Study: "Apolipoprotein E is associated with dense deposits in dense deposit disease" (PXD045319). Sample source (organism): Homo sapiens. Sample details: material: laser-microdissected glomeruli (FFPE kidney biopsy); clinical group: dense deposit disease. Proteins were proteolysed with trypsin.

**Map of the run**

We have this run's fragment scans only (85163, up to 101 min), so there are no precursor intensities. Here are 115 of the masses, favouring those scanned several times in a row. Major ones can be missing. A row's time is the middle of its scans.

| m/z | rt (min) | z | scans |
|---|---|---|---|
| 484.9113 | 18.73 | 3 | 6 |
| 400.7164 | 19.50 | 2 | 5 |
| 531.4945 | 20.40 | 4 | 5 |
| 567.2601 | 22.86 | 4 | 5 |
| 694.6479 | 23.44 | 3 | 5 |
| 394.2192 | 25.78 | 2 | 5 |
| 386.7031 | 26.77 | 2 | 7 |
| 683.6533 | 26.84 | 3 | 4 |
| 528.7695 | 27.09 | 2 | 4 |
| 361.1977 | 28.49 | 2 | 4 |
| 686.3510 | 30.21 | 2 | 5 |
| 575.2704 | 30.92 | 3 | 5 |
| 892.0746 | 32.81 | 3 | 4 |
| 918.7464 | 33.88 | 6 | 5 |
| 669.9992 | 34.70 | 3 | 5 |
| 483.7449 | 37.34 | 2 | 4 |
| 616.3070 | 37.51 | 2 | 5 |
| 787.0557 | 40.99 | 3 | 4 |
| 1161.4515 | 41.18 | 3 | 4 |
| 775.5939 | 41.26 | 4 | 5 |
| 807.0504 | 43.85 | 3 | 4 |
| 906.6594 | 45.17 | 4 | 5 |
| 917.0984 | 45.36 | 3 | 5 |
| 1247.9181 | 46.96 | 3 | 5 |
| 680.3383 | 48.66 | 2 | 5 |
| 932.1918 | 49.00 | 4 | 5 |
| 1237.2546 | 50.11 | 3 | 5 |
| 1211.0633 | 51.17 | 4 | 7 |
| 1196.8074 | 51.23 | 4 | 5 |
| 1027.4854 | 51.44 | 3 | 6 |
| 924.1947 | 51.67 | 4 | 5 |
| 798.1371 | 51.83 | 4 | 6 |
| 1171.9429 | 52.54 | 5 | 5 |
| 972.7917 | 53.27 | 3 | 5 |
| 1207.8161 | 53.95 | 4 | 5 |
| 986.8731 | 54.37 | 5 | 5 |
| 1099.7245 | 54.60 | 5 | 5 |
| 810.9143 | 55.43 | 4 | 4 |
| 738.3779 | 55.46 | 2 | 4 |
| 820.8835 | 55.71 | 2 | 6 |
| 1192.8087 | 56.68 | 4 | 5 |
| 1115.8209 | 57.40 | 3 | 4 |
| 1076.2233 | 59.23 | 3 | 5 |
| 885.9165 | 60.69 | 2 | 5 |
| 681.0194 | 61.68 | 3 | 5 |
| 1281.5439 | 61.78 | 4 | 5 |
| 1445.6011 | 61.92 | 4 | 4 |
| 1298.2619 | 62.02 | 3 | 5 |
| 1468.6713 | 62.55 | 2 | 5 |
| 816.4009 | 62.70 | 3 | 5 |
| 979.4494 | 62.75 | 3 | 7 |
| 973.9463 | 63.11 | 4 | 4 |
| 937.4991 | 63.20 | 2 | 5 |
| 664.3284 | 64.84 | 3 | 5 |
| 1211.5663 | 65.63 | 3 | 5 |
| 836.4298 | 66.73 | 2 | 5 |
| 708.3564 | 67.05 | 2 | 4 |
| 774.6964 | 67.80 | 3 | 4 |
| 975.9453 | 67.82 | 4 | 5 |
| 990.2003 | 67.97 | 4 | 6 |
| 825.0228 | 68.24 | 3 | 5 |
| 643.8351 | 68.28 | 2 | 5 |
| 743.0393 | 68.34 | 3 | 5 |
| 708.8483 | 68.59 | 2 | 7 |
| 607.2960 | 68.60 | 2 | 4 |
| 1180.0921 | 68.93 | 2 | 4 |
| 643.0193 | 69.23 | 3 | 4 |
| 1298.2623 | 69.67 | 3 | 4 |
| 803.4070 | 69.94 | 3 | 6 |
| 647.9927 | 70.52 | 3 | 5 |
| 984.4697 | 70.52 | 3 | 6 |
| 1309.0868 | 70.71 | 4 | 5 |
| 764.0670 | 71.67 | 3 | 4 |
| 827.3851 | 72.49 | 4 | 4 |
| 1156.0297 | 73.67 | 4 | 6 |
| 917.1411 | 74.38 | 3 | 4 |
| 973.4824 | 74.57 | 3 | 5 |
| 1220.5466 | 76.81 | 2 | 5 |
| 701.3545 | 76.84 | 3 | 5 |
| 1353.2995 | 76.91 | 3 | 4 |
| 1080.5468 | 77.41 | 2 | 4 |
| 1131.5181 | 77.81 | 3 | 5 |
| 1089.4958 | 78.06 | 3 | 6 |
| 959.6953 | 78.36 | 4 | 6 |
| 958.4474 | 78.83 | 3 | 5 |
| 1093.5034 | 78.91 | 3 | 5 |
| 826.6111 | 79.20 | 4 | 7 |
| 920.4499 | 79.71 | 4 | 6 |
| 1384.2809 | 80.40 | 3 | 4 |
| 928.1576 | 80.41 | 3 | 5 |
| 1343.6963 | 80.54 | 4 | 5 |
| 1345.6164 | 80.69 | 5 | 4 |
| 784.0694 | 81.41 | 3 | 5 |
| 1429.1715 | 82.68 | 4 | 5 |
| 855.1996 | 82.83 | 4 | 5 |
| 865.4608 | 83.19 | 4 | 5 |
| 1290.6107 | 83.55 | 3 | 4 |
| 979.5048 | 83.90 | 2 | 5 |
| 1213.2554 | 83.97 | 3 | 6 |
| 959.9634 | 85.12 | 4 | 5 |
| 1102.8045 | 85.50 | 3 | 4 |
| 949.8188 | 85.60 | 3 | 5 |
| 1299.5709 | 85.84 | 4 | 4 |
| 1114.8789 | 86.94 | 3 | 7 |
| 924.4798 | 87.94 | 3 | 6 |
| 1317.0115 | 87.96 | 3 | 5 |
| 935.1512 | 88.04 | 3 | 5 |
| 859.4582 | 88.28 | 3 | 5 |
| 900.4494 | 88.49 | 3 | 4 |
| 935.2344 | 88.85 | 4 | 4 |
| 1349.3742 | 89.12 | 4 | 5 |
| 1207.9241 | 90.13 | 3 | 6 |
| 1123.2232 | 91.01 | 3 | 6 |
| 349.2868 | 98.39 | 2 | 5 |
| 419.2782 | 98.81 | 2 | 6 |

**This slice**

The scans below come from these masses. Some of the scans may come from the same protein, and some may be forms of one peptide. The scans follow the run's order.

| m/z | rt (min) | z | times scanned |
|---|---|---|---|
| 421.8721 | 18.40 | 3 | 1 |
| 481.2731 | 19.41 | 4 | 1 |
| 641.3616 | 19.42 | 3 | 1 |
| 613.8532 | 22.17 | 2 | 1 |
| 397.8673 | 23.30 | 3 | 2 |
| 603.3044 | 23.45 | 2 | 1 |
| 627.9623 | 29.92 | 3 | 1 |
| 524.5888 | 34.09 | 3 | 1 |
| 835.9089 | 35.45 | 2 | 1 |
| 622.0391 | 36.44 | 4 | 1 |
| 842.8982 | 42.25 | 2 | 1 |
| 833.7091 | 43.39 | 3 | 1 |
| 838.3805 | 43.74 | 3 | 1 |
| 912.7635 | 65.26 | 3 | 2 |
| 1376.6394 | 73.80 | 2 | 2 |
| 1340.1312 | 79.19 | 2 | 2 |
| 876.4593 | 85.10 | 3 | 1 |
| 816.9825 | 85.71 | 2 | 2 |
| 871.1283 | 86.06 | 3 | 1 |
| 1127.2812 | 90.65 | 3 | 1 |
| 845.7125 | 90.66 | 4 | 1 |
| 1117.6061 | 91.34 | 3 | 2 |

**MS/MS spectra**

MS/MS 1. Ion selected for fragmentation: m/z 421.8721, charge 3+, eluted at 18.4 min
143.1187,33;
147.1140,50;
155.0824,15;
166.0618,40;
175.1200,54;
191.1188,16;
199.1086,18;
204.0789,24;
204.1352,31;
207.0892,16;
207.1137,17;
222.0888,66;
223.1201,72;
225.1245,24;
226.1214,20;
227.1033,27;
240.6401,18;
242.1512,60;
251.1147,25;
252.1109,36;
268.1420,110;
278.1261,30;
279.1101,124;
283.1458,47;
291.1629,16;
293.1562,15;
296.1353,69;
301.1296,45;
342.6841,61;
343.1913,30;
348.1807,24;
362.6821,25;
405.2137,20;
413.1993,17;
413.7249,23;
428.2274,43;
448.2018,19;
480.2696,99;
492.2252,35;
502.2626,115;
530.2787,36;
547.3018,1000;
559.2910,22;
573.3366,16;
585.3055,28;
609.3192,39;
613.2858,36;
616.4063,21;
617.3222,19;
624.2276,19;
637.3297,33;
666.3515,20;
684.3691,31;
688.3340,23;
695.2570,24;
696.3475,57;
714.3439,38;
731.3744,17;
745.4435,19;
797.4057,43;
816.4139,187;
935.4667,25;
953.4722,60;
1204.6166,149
Peptide call: FYHPEK(+14.02)EDGK (very weak) / FYHPEKE(+14.02)DGK (very weak) / FYHPEKED(+14.02)GK (very weak)
Too few site-determining ions to place the modification firmly.
Labelled peaks for the first candidate: 147.1140 = y(1)+ +K; 204.1352 = y(2)+ +G; 953.4722 = y(8)+; 448.2018 = b(3)+ +FYH; 816.4139 = b(6)+ +PEK(+14.02); 935.4667 = y(8)-H2O+; 283.1458 = a(2)+

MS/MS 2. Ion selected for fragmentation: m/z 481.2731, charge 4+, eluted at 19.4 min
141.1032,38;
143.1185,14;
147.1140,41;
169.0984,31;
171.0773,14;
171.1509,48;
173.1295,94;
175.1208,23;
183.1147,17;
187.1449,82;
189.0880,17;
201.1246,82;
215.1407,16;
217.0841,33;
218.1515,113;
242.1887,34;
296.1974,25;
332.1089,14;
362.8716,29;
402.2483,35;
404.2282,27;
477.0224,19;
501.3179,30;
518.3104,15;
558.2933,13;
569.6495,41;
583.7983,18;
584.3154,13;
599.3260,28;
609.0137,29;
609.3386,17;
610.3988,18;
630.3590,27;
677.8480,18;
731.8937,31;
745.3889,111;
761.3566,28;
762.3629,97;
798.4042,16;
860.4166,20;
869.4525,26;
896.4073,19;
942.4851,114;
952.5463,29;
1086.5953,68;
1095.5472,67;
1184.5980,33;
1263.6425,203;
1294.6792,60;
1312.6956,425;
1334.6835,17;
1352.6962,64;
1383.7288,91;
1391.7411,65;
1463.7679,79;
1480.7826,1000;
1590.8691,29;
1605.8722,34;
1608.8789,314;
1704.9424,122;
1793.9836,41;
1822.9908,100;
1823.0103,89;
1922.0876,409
Peptide call: VTIKPAPETEK(+14.02)RPQDAK (moderate) / VTIKPAPETE(+14.02)KRPQDAK (very weak) / VTIKPAPETEKR(+14.02)PQDAK (very weak)
Too few site-determining ions to place the modification firmly.
Labelled peaks for the first candidate: 147.1140 = y(1)+ +K; 218.1515 = y(2)+ +A; 558.2933 = y(5)+ +PQD; 1086.5953 = y(9)+; 362.8716 = y(9)+++; 1312.6956 = y(11)+ +PE; 1383.7288 = y(12)+ +A; 1480.7826 = y(13)+ +P; 1608.8789 = y(14)+ +K; 1823.0103 = y(16)+ +TI; 201.1246 = b(2)+ +VT; 610.3988 = b(6)+; 1704.9424 = b(15)+; 599.3260 = y(10)-H2O++; 1294.6792 = y(11)-H2O+; 1463.7679 = y(13)-NH3+; 731.8937 = y(13)-H2O++; 1590.8691 = y(14)-H2O+; 183.1147 = b(2)-H2O+; 296.1974 = b(3)-H2O+; 173.1295 = a(2)+; 477.0224 = p-NH3++++; 1922.0876 = p+; 141.1032 = internal PA-CO; 169.0984 = internal PA; 187.1449 = internal TI-CO; 215.1407 = internal TI; 242.1887 = internal IK

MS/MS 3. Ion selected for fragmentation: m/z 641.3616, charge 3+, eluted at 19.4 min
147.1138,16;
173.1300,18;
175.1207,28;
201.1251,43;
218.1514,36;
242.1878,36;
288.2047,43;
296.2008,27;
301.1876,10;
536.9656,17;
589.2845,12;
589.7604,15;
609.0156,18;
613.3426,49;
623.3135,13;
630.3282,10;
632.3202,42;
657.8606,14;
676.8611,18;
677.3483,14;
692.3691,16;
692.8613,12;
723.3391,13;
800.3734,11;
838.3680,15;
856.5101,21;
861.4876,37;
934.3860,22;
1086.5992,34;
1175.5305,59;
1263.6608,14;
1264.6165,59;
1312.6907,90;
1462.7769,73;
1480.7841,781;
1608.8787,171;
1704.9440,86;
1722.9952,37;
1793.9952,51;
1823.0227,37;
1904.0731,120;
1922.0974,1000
Peptide call: VTIKPAPETEK(+14.02)RPQDAK (moderate) / VTIKPAPETEKRPQD(+14.02)AK (very weak) / VTIKPAPETEKR(+14.02)PQDAK (very weak)
Too few site-determining ions to place the modification firmly.
Labelled peaks for the first candidate: 147.1138 = y(1)+ +K; 218.1514 = y(2)+ +A; 856.5101 = y(7)+; 1086.5992 = y(9)+ +TE; 1312.6907 = y(11)+ +PE; 692.3691 = y(12)++ +A; 1480.7841 = y(13)+ +P; 1608.8787 = y(14)+ +K; 536.9656 = y(14)+++; 861.4876 = y(15)++ +I; 1823.0227 = y(16)+ +T; 201.1251 = b(2)+ +VT; 1704.9440 = b(15)+; 1462.7769 = y(13)-H2O+; 296.2008 = b(3)-H2O+; 173.1300 = a(2)+; 242.1878 = internal IK

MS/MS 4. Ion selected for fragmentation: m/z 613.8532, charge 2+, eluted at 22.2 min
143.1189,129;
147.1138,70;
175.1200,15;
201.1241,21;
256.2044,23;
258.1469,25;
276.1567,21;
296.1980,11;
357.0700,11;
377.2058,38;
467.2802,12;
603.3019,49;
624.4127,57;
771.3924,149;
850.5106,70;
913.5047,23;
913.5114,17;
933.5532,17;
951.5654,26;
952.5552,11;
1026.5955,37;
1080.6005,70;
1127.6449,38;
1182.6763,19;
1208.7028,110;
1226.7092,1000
Peptide call: VTIK(+14.02)PAPETEK (strong)
Labelled peaks: 147.1138 = y(1)+ +K; 276.1567 = y(2)+ +E; 377.2058 = y(3)+ +T; 603.3019 = y(5)+ +PE; 771.3924 = y(7)+ +PA; 913.5047 = y(8)+ +K(+14.02); 1026.5955 = y(9)+ +I; 1127.6449 = y(10)+ +T; 201.1241 = b(2)+ +VT; 624.4127 = b(6)+; 850.5106 = b(8)+ +PE; 951.5654 = b(9)+ +T; 1080.6005 = b(10)+ +E; 258.1469 = y(2)-H2O+; 296.1980 = b(3)-H2O+; 933.5532 = b(9)-H2O+; 467.2802 = b(9)-H2O++; 1226.7092 = p+

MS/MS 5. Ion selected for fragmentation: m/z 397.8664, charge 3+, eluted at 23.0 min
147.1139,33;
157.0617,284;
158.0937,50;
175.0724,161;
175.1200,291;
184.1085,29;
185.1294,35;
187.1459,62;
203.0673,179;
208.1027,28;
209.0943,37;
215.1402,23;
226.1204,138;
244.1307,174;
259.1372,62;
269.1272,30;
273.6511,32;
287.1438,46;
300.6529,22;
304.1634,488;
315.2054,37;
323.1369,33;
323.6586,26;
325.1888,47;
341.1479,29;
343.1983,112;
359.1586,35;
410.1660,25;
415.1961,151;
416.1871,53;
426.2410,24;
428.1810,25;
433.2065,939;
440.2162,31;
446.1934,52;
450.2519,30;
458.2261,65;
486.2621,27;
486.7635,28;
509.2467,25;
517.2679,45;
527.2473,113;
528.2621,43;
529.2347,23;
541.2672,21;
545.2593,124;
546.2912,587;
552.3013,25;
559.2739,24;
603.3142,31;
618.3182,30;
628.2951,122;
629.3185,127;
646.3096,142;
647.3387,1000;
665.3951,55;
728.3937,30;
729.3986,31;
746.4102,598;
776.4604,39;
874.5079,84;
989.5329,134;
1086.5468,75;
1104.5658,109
Peptide call: SDDKVTLEER (very strong)
Labelled peaks: 175.1200 = y(1)+ +R; 304.1634 = y(2)+ +E; 433.2065 = y(3)+ +E; 546.2912 = y(4)+ +L; 273.6511 = y(4)++; 647.3387 = y(5)+ +T; 746.4102 = y(6)+ +V; 874.5079 = y(7)+ +K; 989.5329 = y(8)+ +D; 1104.5658 = y(9)+ +D; 203.0673 = b(2)+ +SD; 446.1934 = b(4)+ +DK; 545.2593 = b(5)+ +V; 646.3096 = b(6)+ +T; 323.6586 = b(6)++; 509.2467 = b(9)++ +LEE; 158.0937 = y(1)-NH3+; 415.1961 = y(3)-H2O+; 208.1027 = y(3)-H2O++; 728.3937 = y(6)-H2O+; 486.2621 = y(8)-H2O++; 486.7635 = y(8)-NH3++; 1086.5468 = y(9)-H2O+; 428.1810 = b(4)-H2O+; 527.2473 = b(5)-H2O+; 628.2951 = b(6)-H2O+; 175.0724 = a(2)+; 517.2679 = a(5)+; 618.3182 = a(6)+; 187.1459 = internal TL-CO; 215.1402 = internal TL; 244.1307 = internal DK; 343.1983 = internal DKV; 359.1586 = internal DDK; 458.2261 = internal DDKV

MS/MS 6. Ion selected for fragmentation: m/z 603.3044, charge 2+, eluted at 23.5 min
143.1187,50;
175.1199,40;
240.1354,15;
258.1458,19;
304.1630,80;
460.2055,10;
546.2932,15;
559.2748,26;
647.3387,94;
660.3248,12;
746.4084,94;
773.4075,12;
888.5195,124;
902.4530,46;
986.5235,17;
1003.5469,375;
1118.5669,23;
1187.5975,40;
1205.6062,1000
Against scan 5, the neutral mass is about 14.02 Da heavier. Recurring here: that scan's y(1)+, y(2)+, y(4)+, y(5)+ and y(6)+. Shifted by that mass: scan 5's b(4)+ to 460.2055, b(5)+ to 559.2748, b(6)+ to 660.3248, y(7)+ to 888.5195, y(8)+ to 1003.5469.
Peptide call: SDDK(+14.02)VTLEER (strong)
Labelled peaks: 175.1199 = y(1)+ +R; 304.1630 = y(2)+ +E; 546.2932 = y(4)+ +LE; 647.3387 = y(5)+ +T; 746.4084 = y(6)+ +V; 888.5195 = y(7)+ +K(+14.02); 1003.5469 = y(8)+ +D; 1118.5669 = y(9)+ +D; 460.2055 = b(4)+; 559.2748 = b(5)+ +V; 660.3248 = b(6)+ +T; 773.4075 = b(7)+ +L; 902.4530 = b(8)+ +E; 986.5235 = y(8)-NH3+; 1205.6062 = p+; 258.1458 = internal DK(+14.02)

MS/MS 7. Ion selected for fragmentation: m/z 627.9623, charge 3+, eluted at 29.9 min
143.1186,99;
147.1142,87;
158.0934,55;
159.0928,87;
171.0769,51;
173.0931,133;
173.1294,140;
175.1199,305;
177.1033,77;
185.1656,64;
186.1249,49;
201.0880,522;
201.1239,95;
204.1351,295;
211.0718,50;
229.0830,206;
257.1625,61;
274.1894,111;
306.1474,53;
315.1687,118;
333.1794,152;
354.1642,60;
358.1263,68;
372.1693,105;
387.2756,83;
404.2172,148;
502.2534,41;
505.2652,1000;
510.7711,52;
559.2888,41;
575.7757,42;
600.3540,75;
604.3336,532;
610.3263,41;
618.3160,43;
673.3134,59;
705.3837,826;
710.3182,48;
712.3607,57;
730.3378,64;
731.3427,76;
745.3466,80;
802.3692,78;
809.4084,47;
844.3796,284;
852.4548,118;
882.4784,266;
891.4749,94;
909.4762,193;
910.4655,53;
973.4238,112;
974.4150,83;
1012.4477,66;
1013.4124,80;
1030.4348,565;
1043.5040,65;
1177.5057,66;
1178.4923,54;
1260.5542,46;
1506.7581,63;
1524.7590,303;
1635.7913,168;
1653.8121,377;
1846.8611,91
Peptide call: (+26.02)-SEETKENEGFTVTAEGK (moderate)
Labelled peaks: 147.1142 = y(1)+ +K; 204.1351 = y(2)+ +G; 333.1794 = y(3)+ +E; 404.2172 = y(4)+ +A; 505.2652 = y(5)+ +T; 604.3336 = y(6)+ +V; 705.3837 = y(7)+ +T; 852.4548 = y(8)+ +F; 909.4762 = y(9)+ +G; 730.3378 = b(6)+; 844.3796 = b(7)+ +N; 973.4238 = b(8)+ +E; 1030.4348 = b(9)+ +G; 1177.5057 = b(10)+ +F; 186.1249 = y(2)-H2O+; 315.1687 = y(3)-H2O+; 891.4749 = y(9)-H2O+; 1013.4124 = b(9)-NH3+; 1260.5542 = b(11)-H2O+; 173.0931 = internal TA; 173.1294 = internal TV-CO; 201.0880 = internal AE; 201.1239 = internal TV; 306.1474 = internal GFT

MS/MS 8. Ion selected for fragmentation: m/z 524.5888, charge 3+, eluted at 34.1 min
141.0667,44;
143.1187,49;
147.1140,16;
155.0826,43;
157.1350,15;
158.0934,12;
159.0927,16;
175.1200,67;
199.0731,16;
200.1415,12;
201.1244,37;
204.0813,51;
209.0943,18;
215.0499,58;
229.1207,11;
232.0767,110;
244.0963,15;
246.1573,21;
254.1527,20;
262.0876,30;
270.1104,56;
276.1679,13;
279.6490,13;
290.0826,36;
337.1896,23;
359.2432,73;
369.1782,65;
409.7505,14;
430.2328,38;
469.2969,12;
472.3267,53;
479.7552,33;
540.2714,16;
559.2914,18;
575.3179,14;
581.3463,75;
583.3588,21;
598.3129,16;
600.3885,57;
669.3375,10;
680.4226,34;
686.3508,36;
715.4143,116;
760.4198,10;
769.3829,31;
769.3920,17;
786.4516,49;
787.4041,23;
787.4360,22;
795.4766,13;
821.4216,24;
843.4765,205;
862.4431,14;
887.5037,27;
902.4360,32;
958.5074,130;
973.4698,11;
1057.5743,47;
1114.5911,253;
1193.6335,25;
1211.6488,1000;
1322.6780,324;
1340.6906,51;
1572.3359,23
Peptide call: AC(+57.02)EPGVDYVYK(+14.02)TR (strong)
Labelled peaks: 175.1200 = y(1)+ +R; 276.1679 = y(2)+ +T; 581.3463 = y(4)+ +YK(+14.02); 843.4765 = y(6)+ +YV; 958.5074 = y(7)+ +D; 479.7552 = y(7)++; 1057.5743 = y(8)+ +V; 1114.5911 = y(9)+ +G; 1211.6488 = y(10)+ +P; 1340.6906 = y(11)+ +E; 232.0767 = b(2)+ +AC(+57.02); 158.0934 = y(1)-NH3+; 1193.6335 = y(10)-H2O+; 1322.6780 = y(11)-H2O+; 204.0813 = a(2)+; 155.0826 = internal PG; 254.1527 = internal PGV; 262.0876 = internal C(+57.02)E-CO; 290.0826 = internal C(+57.02)E; 369.1782 = internal PGVD

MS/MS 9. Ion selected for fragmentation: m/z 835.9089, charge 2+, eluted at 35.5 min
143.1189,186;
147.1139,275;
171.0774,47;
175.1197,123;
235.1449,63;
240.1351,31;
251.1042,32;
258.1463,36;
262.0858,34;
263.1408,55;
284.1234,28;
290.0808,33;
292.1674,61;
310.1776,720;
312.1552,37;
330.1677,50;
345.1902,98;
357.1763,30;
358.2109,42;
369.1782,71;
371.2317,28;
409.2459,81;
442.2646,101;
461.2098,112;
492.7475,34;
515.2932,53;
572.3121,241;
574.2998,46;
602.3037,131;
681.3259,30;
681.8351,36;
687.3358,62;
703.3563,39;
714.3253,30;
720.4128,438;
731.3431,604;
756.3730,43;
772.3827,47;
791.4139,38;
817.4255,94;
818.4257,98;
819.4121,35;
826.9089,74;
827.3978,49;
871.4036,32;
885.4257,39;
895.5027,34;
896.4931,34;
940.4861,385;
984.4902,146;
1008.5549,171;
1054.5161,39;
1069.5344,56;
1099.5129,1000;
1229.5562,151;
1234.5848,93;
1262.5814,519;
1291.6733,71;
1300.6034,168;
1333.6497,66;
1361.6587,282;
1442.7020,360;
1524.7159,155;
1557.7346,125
Peptide call: LDK(+14.02)AC(+57.02)EPGVDYVYK (moderate) / LD(+14.02)KAC(+57.02)EPGVDYVYK (very weak)
Too few site-determining ions to place the modification firmly.
Labelled peaks for the first candidate: 147.1139 = y(1)+ +K; 310.1776 = y(2)+ +Y; 409.2459 = y(3)+ +V; 572.3121 = y(4)+ +Y; 687.3358 = y(5)+ +D; 940.4861 = y(8)+ +PGV; 1069.5344 = y(9)+ +E; 1229.5562 = y(10)+ +C(+57.02); 1300.6034 = y(11)+ +A; 1442.7020 = y(12)+ +K(+14.02); 1557.7346 = y(13)+ +D; 371.2317 = b(3)+ +LDK(+14.02); 442.2646 = b(4)+ +A; 602.3037 = b(5)+ +C(+57.02); 731.3431 = b(6)+ +E; 885.4257 = b(8)+ +PG; 984.4902 = b(9)+ +V; 492.7475 = b(9)++; 1099.5129 = b(10)+ +D; 1262.5814 = b(11)+ +Y; 1361.6587 = b(12)+ +V; 681.3259 = b(12)++; 1524.7159 = b(13)+ +Y; 292.1674 = y(2)-H2O+; 714.3253 = b(6)-NH3+; 1234.5848 = a(11)+; 1333.6497 = a(12)+; 826.9089 = p-H2O++; 827.3978 = p-NH3++; 235.1449 = internal YV-CO; 258.1463 = internal DK(+14.02); 262.0858 = internal C(+57.02)E-CO; 263.1408 = internal YV; 290.0808 = internal C(+57.02)E; 369.1782 = internal PGVD

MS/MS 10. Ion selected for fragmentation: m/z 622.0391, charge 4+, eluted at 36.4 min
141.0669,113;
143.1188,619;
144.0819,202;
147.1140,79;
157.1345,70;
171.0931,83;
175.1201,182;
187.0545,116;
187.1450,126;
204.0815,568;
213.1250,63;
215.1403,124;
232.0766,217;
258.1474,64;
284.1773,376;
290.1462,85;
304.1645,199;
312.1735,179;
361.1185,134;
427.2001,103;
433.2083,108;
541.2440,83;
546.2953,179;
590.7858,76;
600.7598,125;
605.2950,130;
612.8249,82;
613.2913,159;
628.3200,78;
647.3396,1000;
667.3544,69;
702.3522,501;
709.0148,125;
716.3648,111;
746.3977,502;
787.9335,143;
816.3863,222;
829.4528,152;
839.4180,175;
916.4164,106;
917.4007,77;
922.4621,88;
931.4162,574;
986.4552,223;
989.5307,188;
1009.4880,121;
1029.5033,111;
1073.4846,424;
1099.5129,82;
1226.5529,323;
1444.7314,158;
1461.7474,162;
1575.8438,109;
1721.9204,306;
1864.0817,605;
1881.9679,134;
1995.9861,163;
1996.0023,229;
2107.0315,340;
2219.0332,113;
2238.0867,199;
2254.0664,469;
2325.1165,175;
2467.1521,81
Against scan 6, the neutral mass is about 1279.53 Da heavier. Recurring here: scan 6's y(1)+, y(2)+, y(4)+, y(5)+ and y(6)+.
Peptide call: C(+57.02)AEENC(+57.02)FIQK(+14.02)SDDKVTLEER (moderate) / C(+57.02)AEENC(+57.02)FIQKSD(+14.02)DKVTLEER (very weak)
Too few site-determining ions to place the modification firmly.
Labelled peaks for the first candidate: 175.1201 = y(1)+ +R; 304.1645 = y(2)+ +E; 433.2083 = y(3)+ +E; 546.2953 = y(4)+ +L; 647.3396 = y(5)+ +T; 746.3977 = y(6)+ +V; 989.5307 = y(8)+ +DK; 667.3544 = y(11)++ +K(+14.02)SD; 1461.7474 = y(12)+ +Q; 787.9335 = y(13)++ +I; 1721.9204 = y(14)+ +F; 1881.9679 = y(15)+ +C(+57.02); 1995.9861 = y(16)+ +N; 709.0148 = y(17)+++ +E; 2254.0664 = y(18)+ +E; 2325.1165 = y(19)+ +A; 232.0766 = b(2)+ +C(+57.02)A; 361.1185 = b(3)+ +E; 1444.7314 = y(12)-NH3+; 2107.0315 = y(17)-H2O+; 204.0815 = a(2)+; 187.1450 = internal TL-CO; 215.1403 = internal TL

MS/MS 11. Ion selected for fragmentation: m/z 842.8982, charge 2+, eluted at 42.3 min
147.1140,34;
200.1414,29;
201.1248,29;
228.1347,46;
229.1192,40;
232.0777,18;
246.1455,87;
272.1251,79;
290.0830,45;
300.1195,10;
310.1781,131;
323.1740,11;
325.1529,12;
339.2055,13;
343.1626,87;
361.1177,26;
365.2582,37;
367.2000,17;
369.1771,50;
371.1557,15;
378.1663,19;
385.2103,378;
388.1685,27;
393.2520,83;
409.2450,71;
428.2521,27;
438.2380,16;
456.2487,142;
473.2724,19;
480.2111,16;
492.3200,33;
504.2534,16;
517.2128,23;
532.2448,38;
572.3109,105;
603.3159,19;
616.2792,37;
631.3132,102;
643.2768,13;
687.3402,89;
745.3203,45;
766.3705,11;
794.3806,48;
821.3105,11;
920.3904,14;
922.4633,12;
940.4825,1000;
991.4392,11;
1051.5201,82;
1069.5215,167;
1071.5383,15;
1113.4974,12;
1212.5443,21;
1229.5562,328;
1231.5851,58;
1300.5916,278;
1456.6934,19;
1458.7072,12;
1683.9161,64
Peptide call: LDK(+27.99)AC(+57.02)EPGVDYVYK (strong)
Labelled peaks: 147.1140 = y(1)+ +K; 310.1781 = y(2)+ +Y; 409.2450 = y(3)+ +V; 572.3109 = y(4)+ +Y; 687.3402 = y(5)+ +D; 940.4825 = y(8)+ +PGV; 1069.5215 = y(9)+ +E; 1229.5562 = y(10)+ +C(+57.02); 1300.5916 = y(11)+ +A; 1456.6934 = y(12)+ +K(+27.99); 229.1192 = b(2)+ +LD; 385.2103 = b(3)+ +K(+27.99); 456.2487 = b(4)+ +A; 616.2792 = b(5)+ +C(+57.02); 745.3203 = b(6)+ +E; 1113.4974 = b(10)+; 922.4633 = y(8)-H2O+; 1051.5201 = y(9)-H2O+; 1212.5443 = y(10)-NH3+; 367.2000 = b(3)-H2O+; 438.2380 = b(4)-H2O+; 201.1248 = a(2)+; 428.2521 = a(4)+; 200.1414 = internal K(+27.99)A-CO; 228.1347 = internal K(+27.99)A; 232.0777 = internal AC(+57.02); 272.1251 = internal DK(+27.99); 290.0830 = internal C(+57.02)E; 343.1626 = internal DK(+27.99)A; 361.1177 = internal AC(+57.02)E; 369.1771 = internal PGVD; 378.1663 = internal VDY; 388.1685 = internal K(+27.99)AC(+57.02); 517.2128 = internal K(+27.99)AC(+57.02)E; 532.2448 = internal PGVDY; 631.3132 = internal PGVDYV

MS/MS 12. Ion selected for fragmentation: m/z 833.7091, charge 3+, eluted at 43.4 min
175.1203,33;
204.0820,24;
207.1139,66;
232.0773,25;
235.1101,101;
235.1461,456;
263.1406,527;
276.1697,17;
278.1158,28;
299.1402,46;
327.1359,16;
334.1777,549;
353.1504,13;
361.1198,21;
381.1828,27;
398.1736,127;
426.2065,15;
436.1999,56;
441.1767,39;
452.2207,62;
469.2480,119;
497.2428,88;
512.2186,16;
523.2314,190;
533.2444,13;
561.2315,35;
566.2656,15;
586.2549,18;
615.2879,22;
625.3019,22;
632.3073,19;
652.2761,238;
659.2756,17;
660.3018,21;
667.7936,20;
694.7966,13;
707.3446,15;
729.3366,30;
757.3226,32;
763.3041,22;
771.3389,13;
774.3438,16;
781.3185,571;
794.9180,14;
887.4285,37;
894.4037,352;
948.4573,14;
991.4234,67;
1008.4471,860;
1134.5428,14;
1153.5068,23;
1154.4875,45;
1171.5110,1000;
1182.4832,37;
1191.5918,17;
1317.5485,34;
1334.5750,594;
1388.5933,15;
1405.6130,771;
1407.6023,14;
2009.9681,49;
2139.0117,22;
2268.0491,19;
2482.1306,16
Peptide call: C(+57.02)AEENC(+57.02)FIQK(+27.99)SDDKVTLEER (very weak)
Labelled peaks: 175.1203 = y(1)+ +R; 1191.5918 = y(10)+; 794.9180 = y(13)++ +IQK(+27.99); 948.4573 = y(15)++ +C(+57.02)F; 2009.9681 = y(16)+ +N; 2139.0117 = y(17)+ +E; 2268.0491 = y(18)+ +E; 1134.5428 = y(18)++; 232.0773 = b(2)+ +C(+57.02)A; 361.1198 = b(3)+ +E; 1154.4875 = b(19)-NH3++; 204.0820 = a(2)+

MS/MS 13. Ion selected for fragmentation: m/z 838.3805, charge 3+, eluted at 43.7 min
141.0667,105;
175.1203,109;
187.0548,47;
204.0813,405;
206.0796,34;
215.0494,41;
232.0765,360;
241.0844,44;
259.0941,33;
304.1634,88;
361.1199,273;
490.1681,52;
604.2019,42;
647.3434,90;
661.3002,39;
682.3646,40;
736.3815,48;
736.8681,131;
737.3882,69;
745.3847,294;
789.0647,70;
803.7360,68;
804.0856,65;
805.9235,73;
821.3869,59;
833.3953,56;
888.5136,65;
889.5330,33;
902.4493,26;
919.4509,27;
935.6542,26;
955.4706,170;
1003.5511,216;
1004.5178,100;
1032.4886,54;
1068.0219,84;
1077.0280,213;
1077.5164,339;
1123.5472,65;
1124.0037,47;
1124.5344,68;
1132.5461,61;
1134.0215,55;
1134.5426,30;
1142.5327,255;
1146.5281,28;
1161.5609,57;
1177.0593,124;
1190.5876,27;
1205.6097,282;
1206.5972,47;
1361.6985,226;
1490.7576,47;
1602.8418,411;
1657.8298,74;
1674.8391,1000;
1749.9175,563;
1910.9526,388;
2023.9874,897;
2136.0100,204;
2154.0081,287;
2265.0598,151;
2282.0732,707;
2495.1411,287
Compared with scan 5, the neutral mass is about 1321.54 Da heavier. Shared peaks include that scan's y(1)+, y(2)+ and y(5)+.
Peptide call: C(+57.02)AEENC(+57.02)FIQK(+42.01)SDDKVTLEER (moderate) / C(+57.02)AEENC(+57.02)FIQKSDDK(+42.01)VTLEER (very weak)
Too few site-determining ions to place the modification firmly.
Labelled peaks for the first candidate: 175.1203 = y(1)+ +R; 304.1634 = y(2)+ +E; 647.3434 = y(5)+ +TLE; 1361.6985 = y(11)+; 745.3847 = y(12)++ +Q; 1602.8418 = y(13)+ +I; 1749.9175 = y(14)+ +F; 955.4706 = y(15)++ +C(+57.02); 2023.9874 = y(16)+ +N; 1077.0280 = y(17)++ +E; 2282.0732 = y(18)+ +E; 1177.0593 = y(19)++ +A; 232.0765 = b(2)+ +C(+57.02)A; 361.1199 = b(3)+ +E; 490.1681 = b(4)+ +E; 604.2019 = b(5)+ +N; 736.3815 = y(12)-H2O++; 736.8681 = y(12)-NH3++; 2136.0100 = y(17)-NH3+; 1068.0219 = y(17)-H2O++; 2265.0598 = y(18)-NH3+; 1132.5461 = y(18)-H2O++; 204.0813 = a(2)+; 241.0844 = internal EE-H2O; 259.0941 = internal EE

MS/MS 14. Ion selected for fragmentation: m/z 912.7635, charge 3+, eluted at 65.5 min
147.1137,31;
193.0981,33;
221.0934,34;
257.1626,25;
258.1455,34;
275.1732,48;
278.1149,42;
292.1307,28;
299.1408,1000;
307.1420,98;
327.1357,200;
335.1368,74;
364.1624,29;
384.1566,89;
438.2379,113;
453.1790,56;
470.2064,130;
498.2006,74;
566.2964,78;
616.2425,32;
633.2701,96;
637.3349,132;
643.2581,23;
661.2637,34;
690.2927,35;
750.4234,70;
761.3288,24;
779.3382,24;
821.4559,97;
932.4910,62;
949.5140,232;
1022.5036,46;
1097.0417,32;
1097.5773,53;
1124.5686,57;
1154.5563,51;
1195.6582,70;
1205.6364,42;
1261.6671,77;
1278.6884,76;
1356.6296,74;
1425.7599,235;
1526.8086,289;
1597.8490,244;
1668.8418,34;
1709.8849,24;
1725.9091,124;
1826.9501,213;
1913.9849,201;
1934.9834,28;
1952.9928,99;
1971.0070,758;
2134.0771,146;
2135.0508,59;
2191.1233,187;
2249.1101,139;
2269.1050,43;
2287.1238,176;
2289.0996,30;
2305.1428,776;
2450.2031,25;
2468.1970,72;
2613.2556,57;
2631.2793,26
Peptide call: YYGGGYGSTQATFM(+57.02)VFQALAQYQK (weak)
Labelled peaks: 147.1137 = y(1)+ +K; 275.1732 = y(2)+ +Q; 438.2379 = y(3)+ +Y; 566.2964 = y(4)+ +Q; 637.3349 = y(5)+ +A; 750.4234 = y(6)+ +L; 821.4559 = y(7)+ +A; 949.5140 = y(8)+ +Q; 1195.6582 = y(10)+ +VF; 327.1357 = b(2)+ +YY; 384.1566 = b(3)+ +G; 498.2006 = b(5)+ +GG; 661.2637 = b(6)+ +Y; 257.1626 = y(2)-H2O+; 258.1455 = y(2)-NH3+; 932.4910 = y(8)-NH3+; 1913.9849 = y(16)-H2O+; 643.2581 = b(6)-H2O+; 299.1408 = a(2)+; 470.2064 = a(5)+; 633.2701 = a(6)+; 278.1149 = internal YGG; 335.1368 = internal YGGG

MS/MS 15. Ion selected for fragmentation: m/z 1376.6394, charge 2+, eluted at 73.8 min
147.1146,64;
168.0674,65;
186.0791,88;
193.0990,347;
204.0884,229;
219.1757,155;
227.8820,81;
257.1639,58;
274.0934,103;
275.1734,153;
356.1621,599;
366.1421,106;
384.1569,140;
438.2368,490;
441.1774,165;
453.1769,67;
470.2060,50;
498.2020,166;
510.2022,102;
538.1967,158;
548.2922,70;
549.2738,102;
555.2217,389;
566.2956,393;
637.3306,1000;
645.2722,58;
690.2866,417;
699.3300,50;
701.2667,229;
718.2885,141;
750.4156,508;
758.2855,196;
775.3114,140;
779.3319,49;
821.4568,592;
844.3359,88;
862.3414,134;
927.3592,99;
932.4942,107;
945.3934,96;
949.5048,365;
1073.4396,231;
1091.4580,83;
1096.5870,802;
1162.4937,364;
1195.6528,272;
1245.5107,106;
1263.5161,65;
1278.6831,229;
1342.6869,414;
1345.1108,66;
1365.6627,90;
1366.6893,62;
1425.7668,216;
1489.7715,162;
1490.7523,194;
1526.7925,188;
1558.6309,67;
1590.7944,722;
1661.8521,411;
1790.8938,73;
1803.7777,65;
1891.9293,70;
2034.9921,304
Peptide call: (+57.02)-YYGGGYGSTQATFM(+15.99)VFQALAQYQK (moderate)
Labelled peaks: 147.1146 = y(1)+ +K; 275.1734 = y(2)+ +Q; 438.2368 = y(3)+ +Y; 566.2956 = y(4)+ +Q; 637.3306 = y(5)+ +A; 750.4156 = y(6)+ +L; 821.4568 = y(7)+ +A; 949.5048 = y(8)+ +Q; 1096.5870 = y(9)+ +F; 1195.6528 = y(10)+ +V; 1342.6869 = y(11)+ +M(+15.99); 1489.7715 = y(12)+ +F; 1590.7944 = y(13)+ +T; 1661.8521 = y(14)+ +A; 2034.9921 = y(18)+; 384.1569 = b(2)+ +(+57.02)-YY; 441.1774 = b(3)+ +G; 498.2020 = b(4)+ +G; 555.2217 = b(5)+ +G; 718.2885 = b(6)+ +Y; 775.3114 = b(7)+ +G; 862.3414 = b(8)+ +S; 1091.4580 = b(10)+ +TQ; 1162.4937 = b(11)+ +A; 1263.5161 = b(12)+ +T; 1803.7777 = b(16)+; 257.1639 = y(2)-H2O+; 549.2738 = y(4)-NH3+; 932.4942 = y(8)-NH3+; 1278.6831 = y(11)-CH4SO+; 1425.7668 = y(12)-CH4SO+; 366.1421 = b(2)-H2O+; 844.3359 = b(8)-H2O+; 945.3934 = b(9)-H2O+; 1073.4396 = b(10)-H2O+; 1245.5107 = b(12)-H2O+; 193.0990 = a(1)+; 356.1621 = a(2)+; 470.2060 = a(4)+; 690.2866 = a(6)+

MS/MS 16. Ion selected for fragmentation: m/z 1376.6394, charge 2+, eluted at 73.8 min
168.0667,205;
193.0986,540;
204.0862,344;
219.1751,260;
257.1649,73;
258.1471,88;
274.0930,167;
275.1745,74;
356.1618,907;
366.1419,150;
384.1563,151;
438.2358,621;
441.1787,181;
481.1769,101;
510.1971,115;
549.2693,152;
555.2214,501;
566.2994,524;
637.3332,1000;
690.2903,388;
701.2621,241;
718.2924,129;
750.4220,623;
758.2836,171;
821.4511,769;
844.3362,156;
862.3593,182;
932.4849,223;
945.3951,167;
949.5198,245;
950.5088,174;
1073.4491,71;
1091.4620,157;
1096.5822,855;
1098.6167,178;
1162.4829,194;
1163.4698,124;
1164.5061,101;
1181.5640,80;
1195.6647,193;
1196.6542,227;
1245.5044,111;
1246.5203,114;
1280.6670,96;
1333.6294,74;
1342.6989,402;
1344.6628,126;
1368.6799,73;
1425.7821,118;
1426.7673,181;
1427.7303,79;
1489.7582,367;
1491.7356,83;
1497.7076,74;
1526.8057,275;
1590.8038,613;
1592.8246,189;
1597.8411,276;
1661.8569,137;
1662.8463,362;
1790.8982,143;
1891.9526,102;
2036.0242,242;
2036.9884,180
Peptide call: (+57.02)-YYGGGYGSTQATFM(+15.99)VFQALAQYQK (moderate)
Labelled peaks: 275.1745 = y(2)+ +QK; 438.2358 = y(3)+ +Y; 566.2994 = y(4)+ +Q; 637.3332 = y(5)+ +A; 750.4220 = y(6)+ +L; 821.4511 = y(7)+ +A; 949.5198 = y(8)+ +Q; 1096.5822 = y(9)+ +F; 1195.6647 = y(10)+ +V; 1342.6989 = y(11)+ +M(+15.99); 1489.7582 = y(12)+ +F; 1590.8038 = y(13)+ +T; 1661.8569 = y(14)+ +A; 384.1563 = b(2)+ +(+57.02)-YY; 441.1787 = b(3)+ +G; 555.2214 = b(5)+ +GG; 718.2924 = b(6)+ +Y; 1091.4620 = b(10)+; 1162.4829 = b(11)+ +A; 258.1471 = y(2)-NH3+; 549.2693 = y(4)-NH3+; 932.4849 = y(8)-NH3+; 1526.8057 = y(13)-CH4SO+; 1597.8411 = y(14)-CH4SO+; 366.1419 = b(2)-H2O+; 844.3362 = b(8)-H2O+; 1073.4491 = b(10)-H2O+; 1245.5044 = b(12)-H2O+; 1246.5203 = b(12)-NH3+; 193.0986 = a(1)+; 356.1618 = a(2)+; 690.2903 = a(6)+

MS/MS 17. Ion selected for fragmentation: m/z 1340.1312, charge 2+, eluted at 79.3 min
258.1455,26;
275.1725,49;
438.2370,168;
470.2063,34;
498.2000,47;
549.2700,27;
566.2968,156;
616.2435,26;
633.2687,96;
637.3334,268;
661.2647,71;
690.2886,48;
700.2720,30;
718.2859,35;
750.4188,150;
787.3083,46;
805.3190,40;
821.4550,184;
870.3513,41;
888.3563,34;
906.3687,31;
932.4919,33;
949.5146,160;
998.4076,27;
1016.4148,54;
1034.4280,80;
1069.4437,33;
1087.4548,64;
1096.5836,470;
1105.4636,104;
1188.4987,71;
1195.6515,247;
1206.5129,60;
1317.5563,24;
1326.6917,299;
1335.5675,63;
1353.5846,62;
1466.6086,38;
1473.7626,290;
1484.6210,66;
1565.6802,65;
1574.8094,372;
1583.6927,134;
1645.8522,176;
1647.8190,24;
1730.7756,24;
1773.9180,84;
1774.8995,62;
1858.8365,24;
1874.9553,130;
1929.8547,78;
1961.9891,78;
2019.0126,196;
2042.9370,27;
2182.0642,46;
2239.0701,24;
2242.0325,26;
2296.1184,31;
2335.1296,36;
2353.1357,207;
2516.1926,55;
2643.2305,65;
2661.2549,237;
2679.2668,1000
Peptide call: YYGGGYGSTQATFMVFQALAQYQK (very strong)
Labelled peaks: 275.1725 = y(2)+ +QK; 438.2370 = y(3)+ +Y; 566.2968 = y(4)+ +Q; 637.3334 = y(5)+ +A; 750.4188 = y(6)+ +L; 821.4550 = y(7)+ +A; 949.5146 = y(8)+ +Q; 1096.5836 = y(9)+ +F; 1195.6515 = y(10)+ +V; 1326.6917 = y(11)+ +M; 1473.7626 = y(12)+ +F; 1574.8094 = y(13)+ +T; 1645.8522 = y(14)+ +A; 1773.9180 = y(15)+ +Q; 1874.9553 = y(16)+ +T; 1961.9891 = y(17)+ +S; 2019.0126 = y(18)+ +G; 2182.0642 = y(19)+ +Y; 2296.1184 = y(21)+ +GG; 2353.1357 = y(22)+ +G; 2516.1926 = y(23)+ +Y; 498.2000 = b(5)+; 661.2647 = b(6)+ +Y; 718.2859 = b(7)+ +G; 805.3190 = b(8)+ +S; 906.3687 = b(9)+ +T; 1034.4280 = b(10)+ +Q; 1105.4636 = b(11)+ +A; 1206.5129 = b(12)+ +T; 1353.5846 = b(13)+ +F; 1484.6210 = b(14)+ +M; 1583.6927 = b(15)+ +V; 1929.8547 = b(18)+ +FQA; 2042.9370 = b(19)+ +L; 2242.0325 = b(21)+ +AQ; 258.1455 = y(2)-NH3+; 549.2700 = y(4)-NH3+; 932.4919 = y(8)-NH3+; 2335.1296 = y(22)-H2O+; 700.2720 = b(7)-H2O+; 787.3083 = b(8)-H2O+; 888.3563 = b(9)-H2O+; 1016.4148 = b(10)-H2O+; 1087.4548 = b(11)-H2O+; 1188.4987 = b(12)-H2O+; 1335.5675 = b(13)-H2O+; 1466.6086 = b(14)-H2O+; 1565.6802 = b(15)-H2O+; 470.2063 = a(5)+; 633.2687 = a(6)+; 690.2886 = a(7)+; 2679.2668 = p+

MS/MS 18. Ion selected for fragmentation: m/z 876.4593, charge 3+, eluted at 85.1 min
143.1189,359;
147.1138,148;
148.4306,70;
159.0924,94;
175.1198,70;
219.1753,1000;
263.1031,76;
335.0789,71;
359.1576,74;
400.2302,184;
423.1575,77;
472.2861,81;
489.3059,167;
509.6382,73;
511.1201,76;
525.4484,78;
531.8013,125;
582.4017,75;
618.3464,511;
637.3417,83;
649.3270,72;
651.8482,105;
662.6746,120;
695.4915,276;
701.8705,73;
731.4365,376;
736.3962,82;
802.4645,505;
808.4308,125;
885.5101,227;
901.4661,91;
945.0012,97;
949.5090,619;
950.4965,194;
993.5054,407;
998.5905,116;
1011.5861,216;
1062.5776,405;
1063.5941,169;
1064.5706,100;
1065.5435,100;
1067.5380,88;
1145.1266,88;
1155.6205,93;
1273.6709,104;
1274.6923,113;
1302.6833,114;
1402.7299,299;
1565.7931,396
Peptide call: LVK(+14.02)VQLSNDFDEYIM(+15.99)AIEQTIK (strong)
Labelled peaks: 147.1138 = y(1)+ +K; 489.3059 = y(4)+ +QTI; 618.3464 = y(5)+ +E; 731.4365 = y(6)+ +I; 802.4645 = y(7)+ +A; 949.5090 = y(8)+ +M(+15.99); 1062.5776 = y(9)+ +I; 531.8013 = y(9)++; 582.4017 = b(5)+; 695.4915 = b(6)+ +L; 1011.5861 = b(9)+ +SND; 1273.6709 = b(11)+ +FD; 637.3417 = b(11)++; 1402.7299 = b(12)+ +E; 701.8705 = b(12)++; 1565.7931 = b(13)+ +Y; 472.2861 = y(4)-NH3+; 885.5101 = y(8)-CH4SO+; 998.5905 = y(9)-CH4SO+; 263.1031 = internal DF; 359.1576 = internal EQT

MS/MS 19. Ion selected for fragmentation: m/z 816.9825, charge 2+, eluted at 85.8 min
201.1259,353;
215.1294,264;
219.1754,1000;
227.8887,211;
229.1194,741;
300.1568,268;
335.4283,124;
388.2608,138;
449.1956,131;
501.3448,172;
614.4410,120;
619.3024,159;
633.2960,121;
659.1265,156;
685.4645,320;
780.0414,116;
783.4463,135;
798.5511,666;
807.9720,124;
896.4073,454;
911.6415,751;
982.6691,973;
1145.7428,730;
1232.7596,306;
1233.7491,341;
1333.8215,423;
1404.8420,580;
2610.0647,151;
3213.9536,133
Peptide call: VEATSYALLALLQLK (very strong)
Labelled peaks: 388.2608 = y(3)+ +QLK; 501.3448 = y(4)+ +L; 685.4645 = y(6)+ +AL; 798.5511 = y(7)+ +L; 911.6415 = y(8)+ +L; 982.6691 = y(9)+ +A; 1145.7428 = y(10)+ +Y; 1232.7596 = y(11)+ +S; 1333.8215 = y(12)+ +T; 1404.8420 = y(13)+ +A; 229.1194 = b(2)+ +VE; 300.1568 = b(3)+ +A; 633.2960 = b(6)-H2O+; 201.1259 = a(2)+; 807.9720 = p-H2O++

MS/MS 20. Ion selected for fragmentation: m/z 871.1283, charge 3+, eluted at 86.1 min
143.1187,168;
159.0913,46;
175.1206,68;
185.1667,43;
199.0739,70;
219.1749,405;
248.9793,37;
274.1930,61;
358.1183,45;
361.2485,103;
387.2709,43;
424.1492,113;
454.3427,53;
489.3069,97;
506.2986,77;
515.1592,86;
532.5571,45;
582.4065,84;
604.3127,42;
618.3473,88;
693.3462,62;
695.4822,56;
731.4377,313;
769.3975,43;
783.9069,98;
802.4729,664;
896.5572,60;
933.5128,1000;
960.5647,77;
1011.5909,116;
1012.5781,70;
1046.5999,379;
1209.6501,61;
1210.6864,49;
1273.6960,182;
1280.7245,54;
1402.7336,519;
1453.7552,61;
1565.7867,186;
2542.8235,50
Relative to scan 18, the neutral mass is about 15.99 Da lighter. The peaks in common include that scan's b(9)+, b(11)+, b(12)+, b(13)+, y(4)+, y(5)+, y(6)+ and y(7)+. Moved by the same mass: scan 18's y(8)+ to 933.5128, y(9)+ to 1046.5999.
Peptide call: LVK(+14.02)VQLSNDFDEYIMAIEQTIK (strong)
Labelled peaks: 361.2485 = y(3)+ +TIK; 489.3069 = y(4)+ +Q; 618.3473 = y(5)+ +E; 731.4377 = y(6)+ +I; 802.4729 = y(7)+ +A; 933.5128 = y(8)+ +M; 1046.5999 = y(9)+ +I; 1209.6501 = y(10)+ +Y; 1453.7552 = y(12)+ +DE; 454.3427 = b(4)+; 582.4065 = b(5)+ +Q; 695.4822 = b(6)+ +L; 896.5572 = b(8)+ +SN; 1011.5909 = b(9)+ +D; 506.2986 = b(9)++; 1273.6960 = b(11)+ +FD; 1402.7336 = b(12)+ +E; 1565.7867 = b(13)+ +Y; 693.3462 = b(12)-NH3++; 185.1667 = a(2)+

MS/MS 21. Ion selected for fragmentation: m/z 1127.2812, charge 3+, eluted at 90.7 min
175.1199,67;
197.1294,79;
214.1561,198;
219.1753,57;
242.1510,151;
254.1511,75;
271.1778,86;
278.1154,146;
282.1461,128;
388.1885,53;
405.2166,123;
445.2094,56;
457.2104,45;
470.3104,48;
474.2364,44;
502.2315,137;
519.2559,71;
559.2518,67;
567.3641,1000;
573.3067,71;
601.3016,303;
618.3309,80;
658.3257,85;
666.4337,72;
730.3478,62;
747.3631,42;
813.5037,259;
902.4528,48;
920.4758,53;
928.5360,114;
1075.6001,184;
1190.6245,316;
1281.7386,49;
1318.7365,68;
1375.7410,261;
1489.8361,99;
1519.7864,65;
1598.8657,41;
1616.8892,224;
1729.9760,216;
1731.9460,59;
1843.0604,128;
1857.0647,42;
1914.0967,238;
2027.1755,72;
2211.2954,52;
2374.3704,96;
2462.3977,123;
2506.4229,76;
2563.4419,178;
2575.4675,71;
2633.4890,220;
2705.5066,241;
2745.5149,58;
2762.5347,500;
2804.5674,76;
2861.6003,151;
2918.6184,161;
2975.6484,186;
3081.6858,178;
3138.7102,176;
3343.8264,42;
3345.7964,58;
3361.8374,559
Peptide call: QLYNVEATSYALLALLQLK(+57.02)DFDFVPPVVR (moderate)
Labelled peaks: 175.1199 = y(1)+ +R; 470.3104 = y(4)+ +PVV; 567.3641 = y(5)+ +P; 666.4337 = y(6)+ +V; 813.5037 = y(7)+ +F; 928.5360 = y(8)+ +D; 1075.6001 = y(9)+ +F; 1190.6245 = y(10)+ +D; 1375.7410 = y(11)+ +K(+57.02); 1616.8892 = y(13)+ +QL; 1729.9760 = y(14)+ +L; 1843.0604 = y(15)+ +L; 1914.0967 = y(16)+ +A; 2027.1755 = y(17)+ +L; 2211.2954 = y(19)+ +AL; 2374.3704 = y(20)+ +Y; 1281.7386 = y(22)++ +TS; 2633.4890 = y(23)+ +A; 2762.5347 = y(24)+ +E; 2861.6003 = y(25)+ +V; 2975.6484 = y(26)+ +N; 3138.7102 = y(27)+ +Y; 242.1510 = b(2)+ +QL; 405.2166 = b(3)+ +Y; 519.2559 = b(4)+ +N; 618.3309 = b(5)+ +V; 1598.8657 = y(13)-H2O+; 2745.5149 = y(24)-NH3+; 388.1885 = b(3)-NH3+; 502.2315 = b(4)-NH3+; 601.3016 = b(5)-NH3+; 730.3478 = b(6)-NH3+; 1519.7864 = b(14)-H2O+; 214.1561 = a(2)+; 197.1294 = internal VP; 278.1154 = internal YN

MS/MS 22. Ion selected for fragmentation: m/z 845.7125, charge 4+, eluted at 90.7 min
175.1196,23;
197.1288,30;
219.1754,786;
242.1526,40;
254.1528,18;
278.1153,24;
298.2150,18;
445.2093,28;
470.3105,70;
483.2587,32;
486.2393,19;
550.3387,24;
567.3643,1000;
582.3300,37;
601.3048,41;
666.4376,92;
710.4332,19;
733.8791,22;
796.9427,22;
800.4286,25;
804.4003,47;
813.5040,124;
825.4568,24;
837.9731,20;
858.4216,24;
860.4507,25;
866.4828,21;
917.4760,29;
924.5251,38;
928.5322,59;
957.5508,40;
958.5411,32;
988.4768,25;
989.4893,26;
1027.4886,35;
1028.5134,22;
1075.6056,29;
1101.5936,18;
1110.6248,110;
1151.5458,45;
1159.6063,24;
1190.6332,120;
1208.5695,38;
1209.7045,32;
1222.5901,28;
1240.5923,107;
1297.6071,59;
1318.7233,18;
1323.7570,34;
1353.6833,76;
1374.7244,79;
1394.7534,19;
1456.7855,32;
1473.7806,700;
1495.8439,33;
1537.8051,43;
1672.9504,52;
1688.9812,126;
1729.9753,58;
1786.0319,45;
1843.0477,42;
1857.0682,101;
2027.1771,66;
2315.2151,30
Peptide call: QLYNVEATSYALLALLQLK(+57.02)DFDFVPPVVR (very weak)
Labelled peaks: 175.1196 = y(1)+ +R; 470.3105 = y(4)+ +PVV; 567.3643 = y(5)+ +P; 666.4376 = y(6)+ +V; 813.5040 = y(7)+ +F; 928.5322 = y(8)+ +D; 1075.6056 = y(9)+ +F; 1190.6332 = y(10)+ +D; 1729.9753 = y(14)+; 1843.0477 = y(15)+ +L; 957.5508 = y(16)++ +A; 2027.1771 = y(17)+ +L; 242.1526 = b(2)+ +QL; 1240.5923 = b(11)+; 1353.6833 = b(12)+ +L; 1537.8051 = b(14)+ +LA; 550.3387 = y(5)-NH3+; 800.4286 = y(13)-NH3++; 601.3048 = b(5)-NH3+; 988.4768 = b(9)-H2O+; 1151.5458 = b(10)-H2O+; 1222.5901 = b(11)-H2O+; 197.1288 = internal VP; 278.1153 = internal YN; 298.2150 = internal ALL

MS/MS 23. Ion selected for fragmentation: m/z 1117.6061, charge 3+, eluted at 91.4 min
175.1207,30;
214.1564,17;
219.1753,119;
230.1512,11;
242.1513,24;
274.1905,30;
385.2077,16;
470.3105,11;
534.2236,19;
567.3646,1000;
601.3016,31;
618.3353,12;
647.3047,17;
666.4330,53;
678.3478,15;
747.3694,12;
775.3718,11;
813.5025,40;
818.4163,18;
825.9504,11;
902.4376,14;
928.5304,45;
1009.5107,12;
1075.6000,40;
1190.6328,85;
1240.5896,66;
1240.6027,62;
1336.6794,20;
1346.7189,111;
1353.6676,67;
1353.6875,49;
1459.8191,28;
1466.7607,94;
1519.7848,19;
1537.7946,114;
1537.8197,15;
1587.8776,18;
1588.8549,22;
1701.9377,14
Peptide call: QLYNVEATSYALLALLQLK(+27.99)DFDFVPPVVR (strong)
Labelled peaks: 175.1207 = y(1)+ +R; 274.1905 = y(2)+ +V; 470.3105 = y(4)+ +PV; 567.3646 = y(5)+ +P; 666.4330 = y(6)+ +V; 813.5025 = y(7)+ +F; 928.5304 = y(8)+ +D; 1075.6000 = y(9)+ +F; 1190.6328 = y(10)+ +D; 1346.7189 = y(11)+ +K(+27.99); 1459.8191 = y(12)+ +L; 1587.8776 = y(13)+ +Q; 242.1513 = b(2)+ +QL; 618.3353 = b(5)+ +YNV; 747.3694 = b(6)+ +E; 818.4163 = b(7)+ +A; 1240.5896 = b(11)+; 1353.6676 = b(12)+ +L; 1466.7607 = b(13)+ +L; 1537.7946 = b(14)+ +A; 1588.8549 = b(28)++; 601.3016 = b(5)-NH3+; 902.4376 = b(8)-NH3+; 1519.7848 = b(14)-H2O+; 214.1564 = a(2)+; 385.2077 = internal LK(+27.99)D; 534.2236 = internal K(+27.99)DFD

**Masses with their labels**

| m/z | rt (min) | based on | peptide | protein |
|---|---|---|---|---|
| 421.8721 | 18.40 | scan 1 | FYHPEK(+14.02)EDGK (only a guess) | C3, if the peptide is right |
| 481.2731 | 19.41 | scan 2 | VTIKPAPETEK(+14.02)RPQDAK (site uncertain) | C3 |
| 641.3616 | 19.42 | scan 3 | VTIKPAPETEK(+14.02)RPQDAK (site uncertain) | C3 |
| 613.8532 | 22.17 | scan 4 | VTIK(+14.02)PAPETEK | C3 |
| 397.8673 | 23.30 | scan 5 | SDDKVTLEER | C3 |
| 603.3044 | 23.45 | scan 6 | SDDK(+14.02)VTLEER | C3 |
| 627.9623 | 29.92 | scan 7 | (+26.02)-SEETKENEGFTVTAEGK (uncertain) | C3, if the peptide is right |
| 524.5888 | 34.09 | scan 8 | AC(+57.02)EPGVDYVYK(+14.02)TR | C3 |
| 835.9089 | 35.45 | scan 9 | LDK(+14.02)AC(+57.02)EPGVDYVYK (site uncertain) | C3 |
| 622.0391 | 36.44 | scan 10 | C(+57.02)AEENC(+57.02)FIQK(+14.02)SDDKVTLEER (site uncertain) | C3 |
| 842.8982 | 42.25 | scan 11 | LDK(+27.99)AC(+57.02)EPGVDYVYK | C3 |
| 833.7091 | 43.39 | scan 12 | C(+57.02)AEENC(+57.02)FIQK(+27.99)SDDKVTLEER (only a guess) | C3, if the peptide is right |
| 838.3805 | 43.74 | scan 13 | C(+57.02)AEENC(+57.02)FIQK(+42.01)SDDKVTLEER (uncertain) | C3, if the peptide is right |
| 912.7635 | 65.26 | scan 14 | YYGGGYGSTQATFM(+57.02)VFQALAQYQK (only a guess) | C3, if the peptide is right |
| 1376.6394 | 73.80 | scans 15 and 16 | (+57.02)-YYGGGYGSTQATFM(+15.99)VFQALAQYQK (uncertain) | C3, if the peptide is right |
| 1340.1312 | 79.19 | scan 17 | YYGGGYGSTQATFMVFQALAQYQK | C3 |
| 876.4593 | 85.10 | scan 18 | LVK(+14.02)VQLSNDFDEYIM(+15.99)AIEQTIK | C3 |
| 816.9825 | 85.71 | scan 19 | VEATSYALLALLQLK | C3 |
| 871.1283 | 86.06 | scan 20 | LVK(+14.02)VQLSNDFDEYIMAIEQTIK | C3 |
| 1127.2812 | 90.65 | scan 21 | QLYNVEATSYALLALLQLK(+57.02)DFDFVPPVVR (uncertain) | C3, if the peptide is right |
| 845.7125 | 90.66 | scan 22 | QLYNVEATSYALLALLQLK(+57.02)DFDFVPPVVR (only a guess) | C3, if the peptide is right |
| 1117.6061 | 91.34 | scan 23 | QLYNVEATSYALLALLQLK(+27.99)DFDFVPPVVR | C3 |

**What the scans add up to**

- Scans 2, 3, 4, 5, 6, 8, 9, 10, 11, 17, 18, 19, 20 and 23: 10 peptides of Complement C3 (C3, P01024). These scans cover residues 1226-1254, 1261-1284, 1365-1381 and 1513-1570 of its 1663 residues. Scans 1, 7, 12, 13, 14, 15, 16, 21 and 22 may belong here too.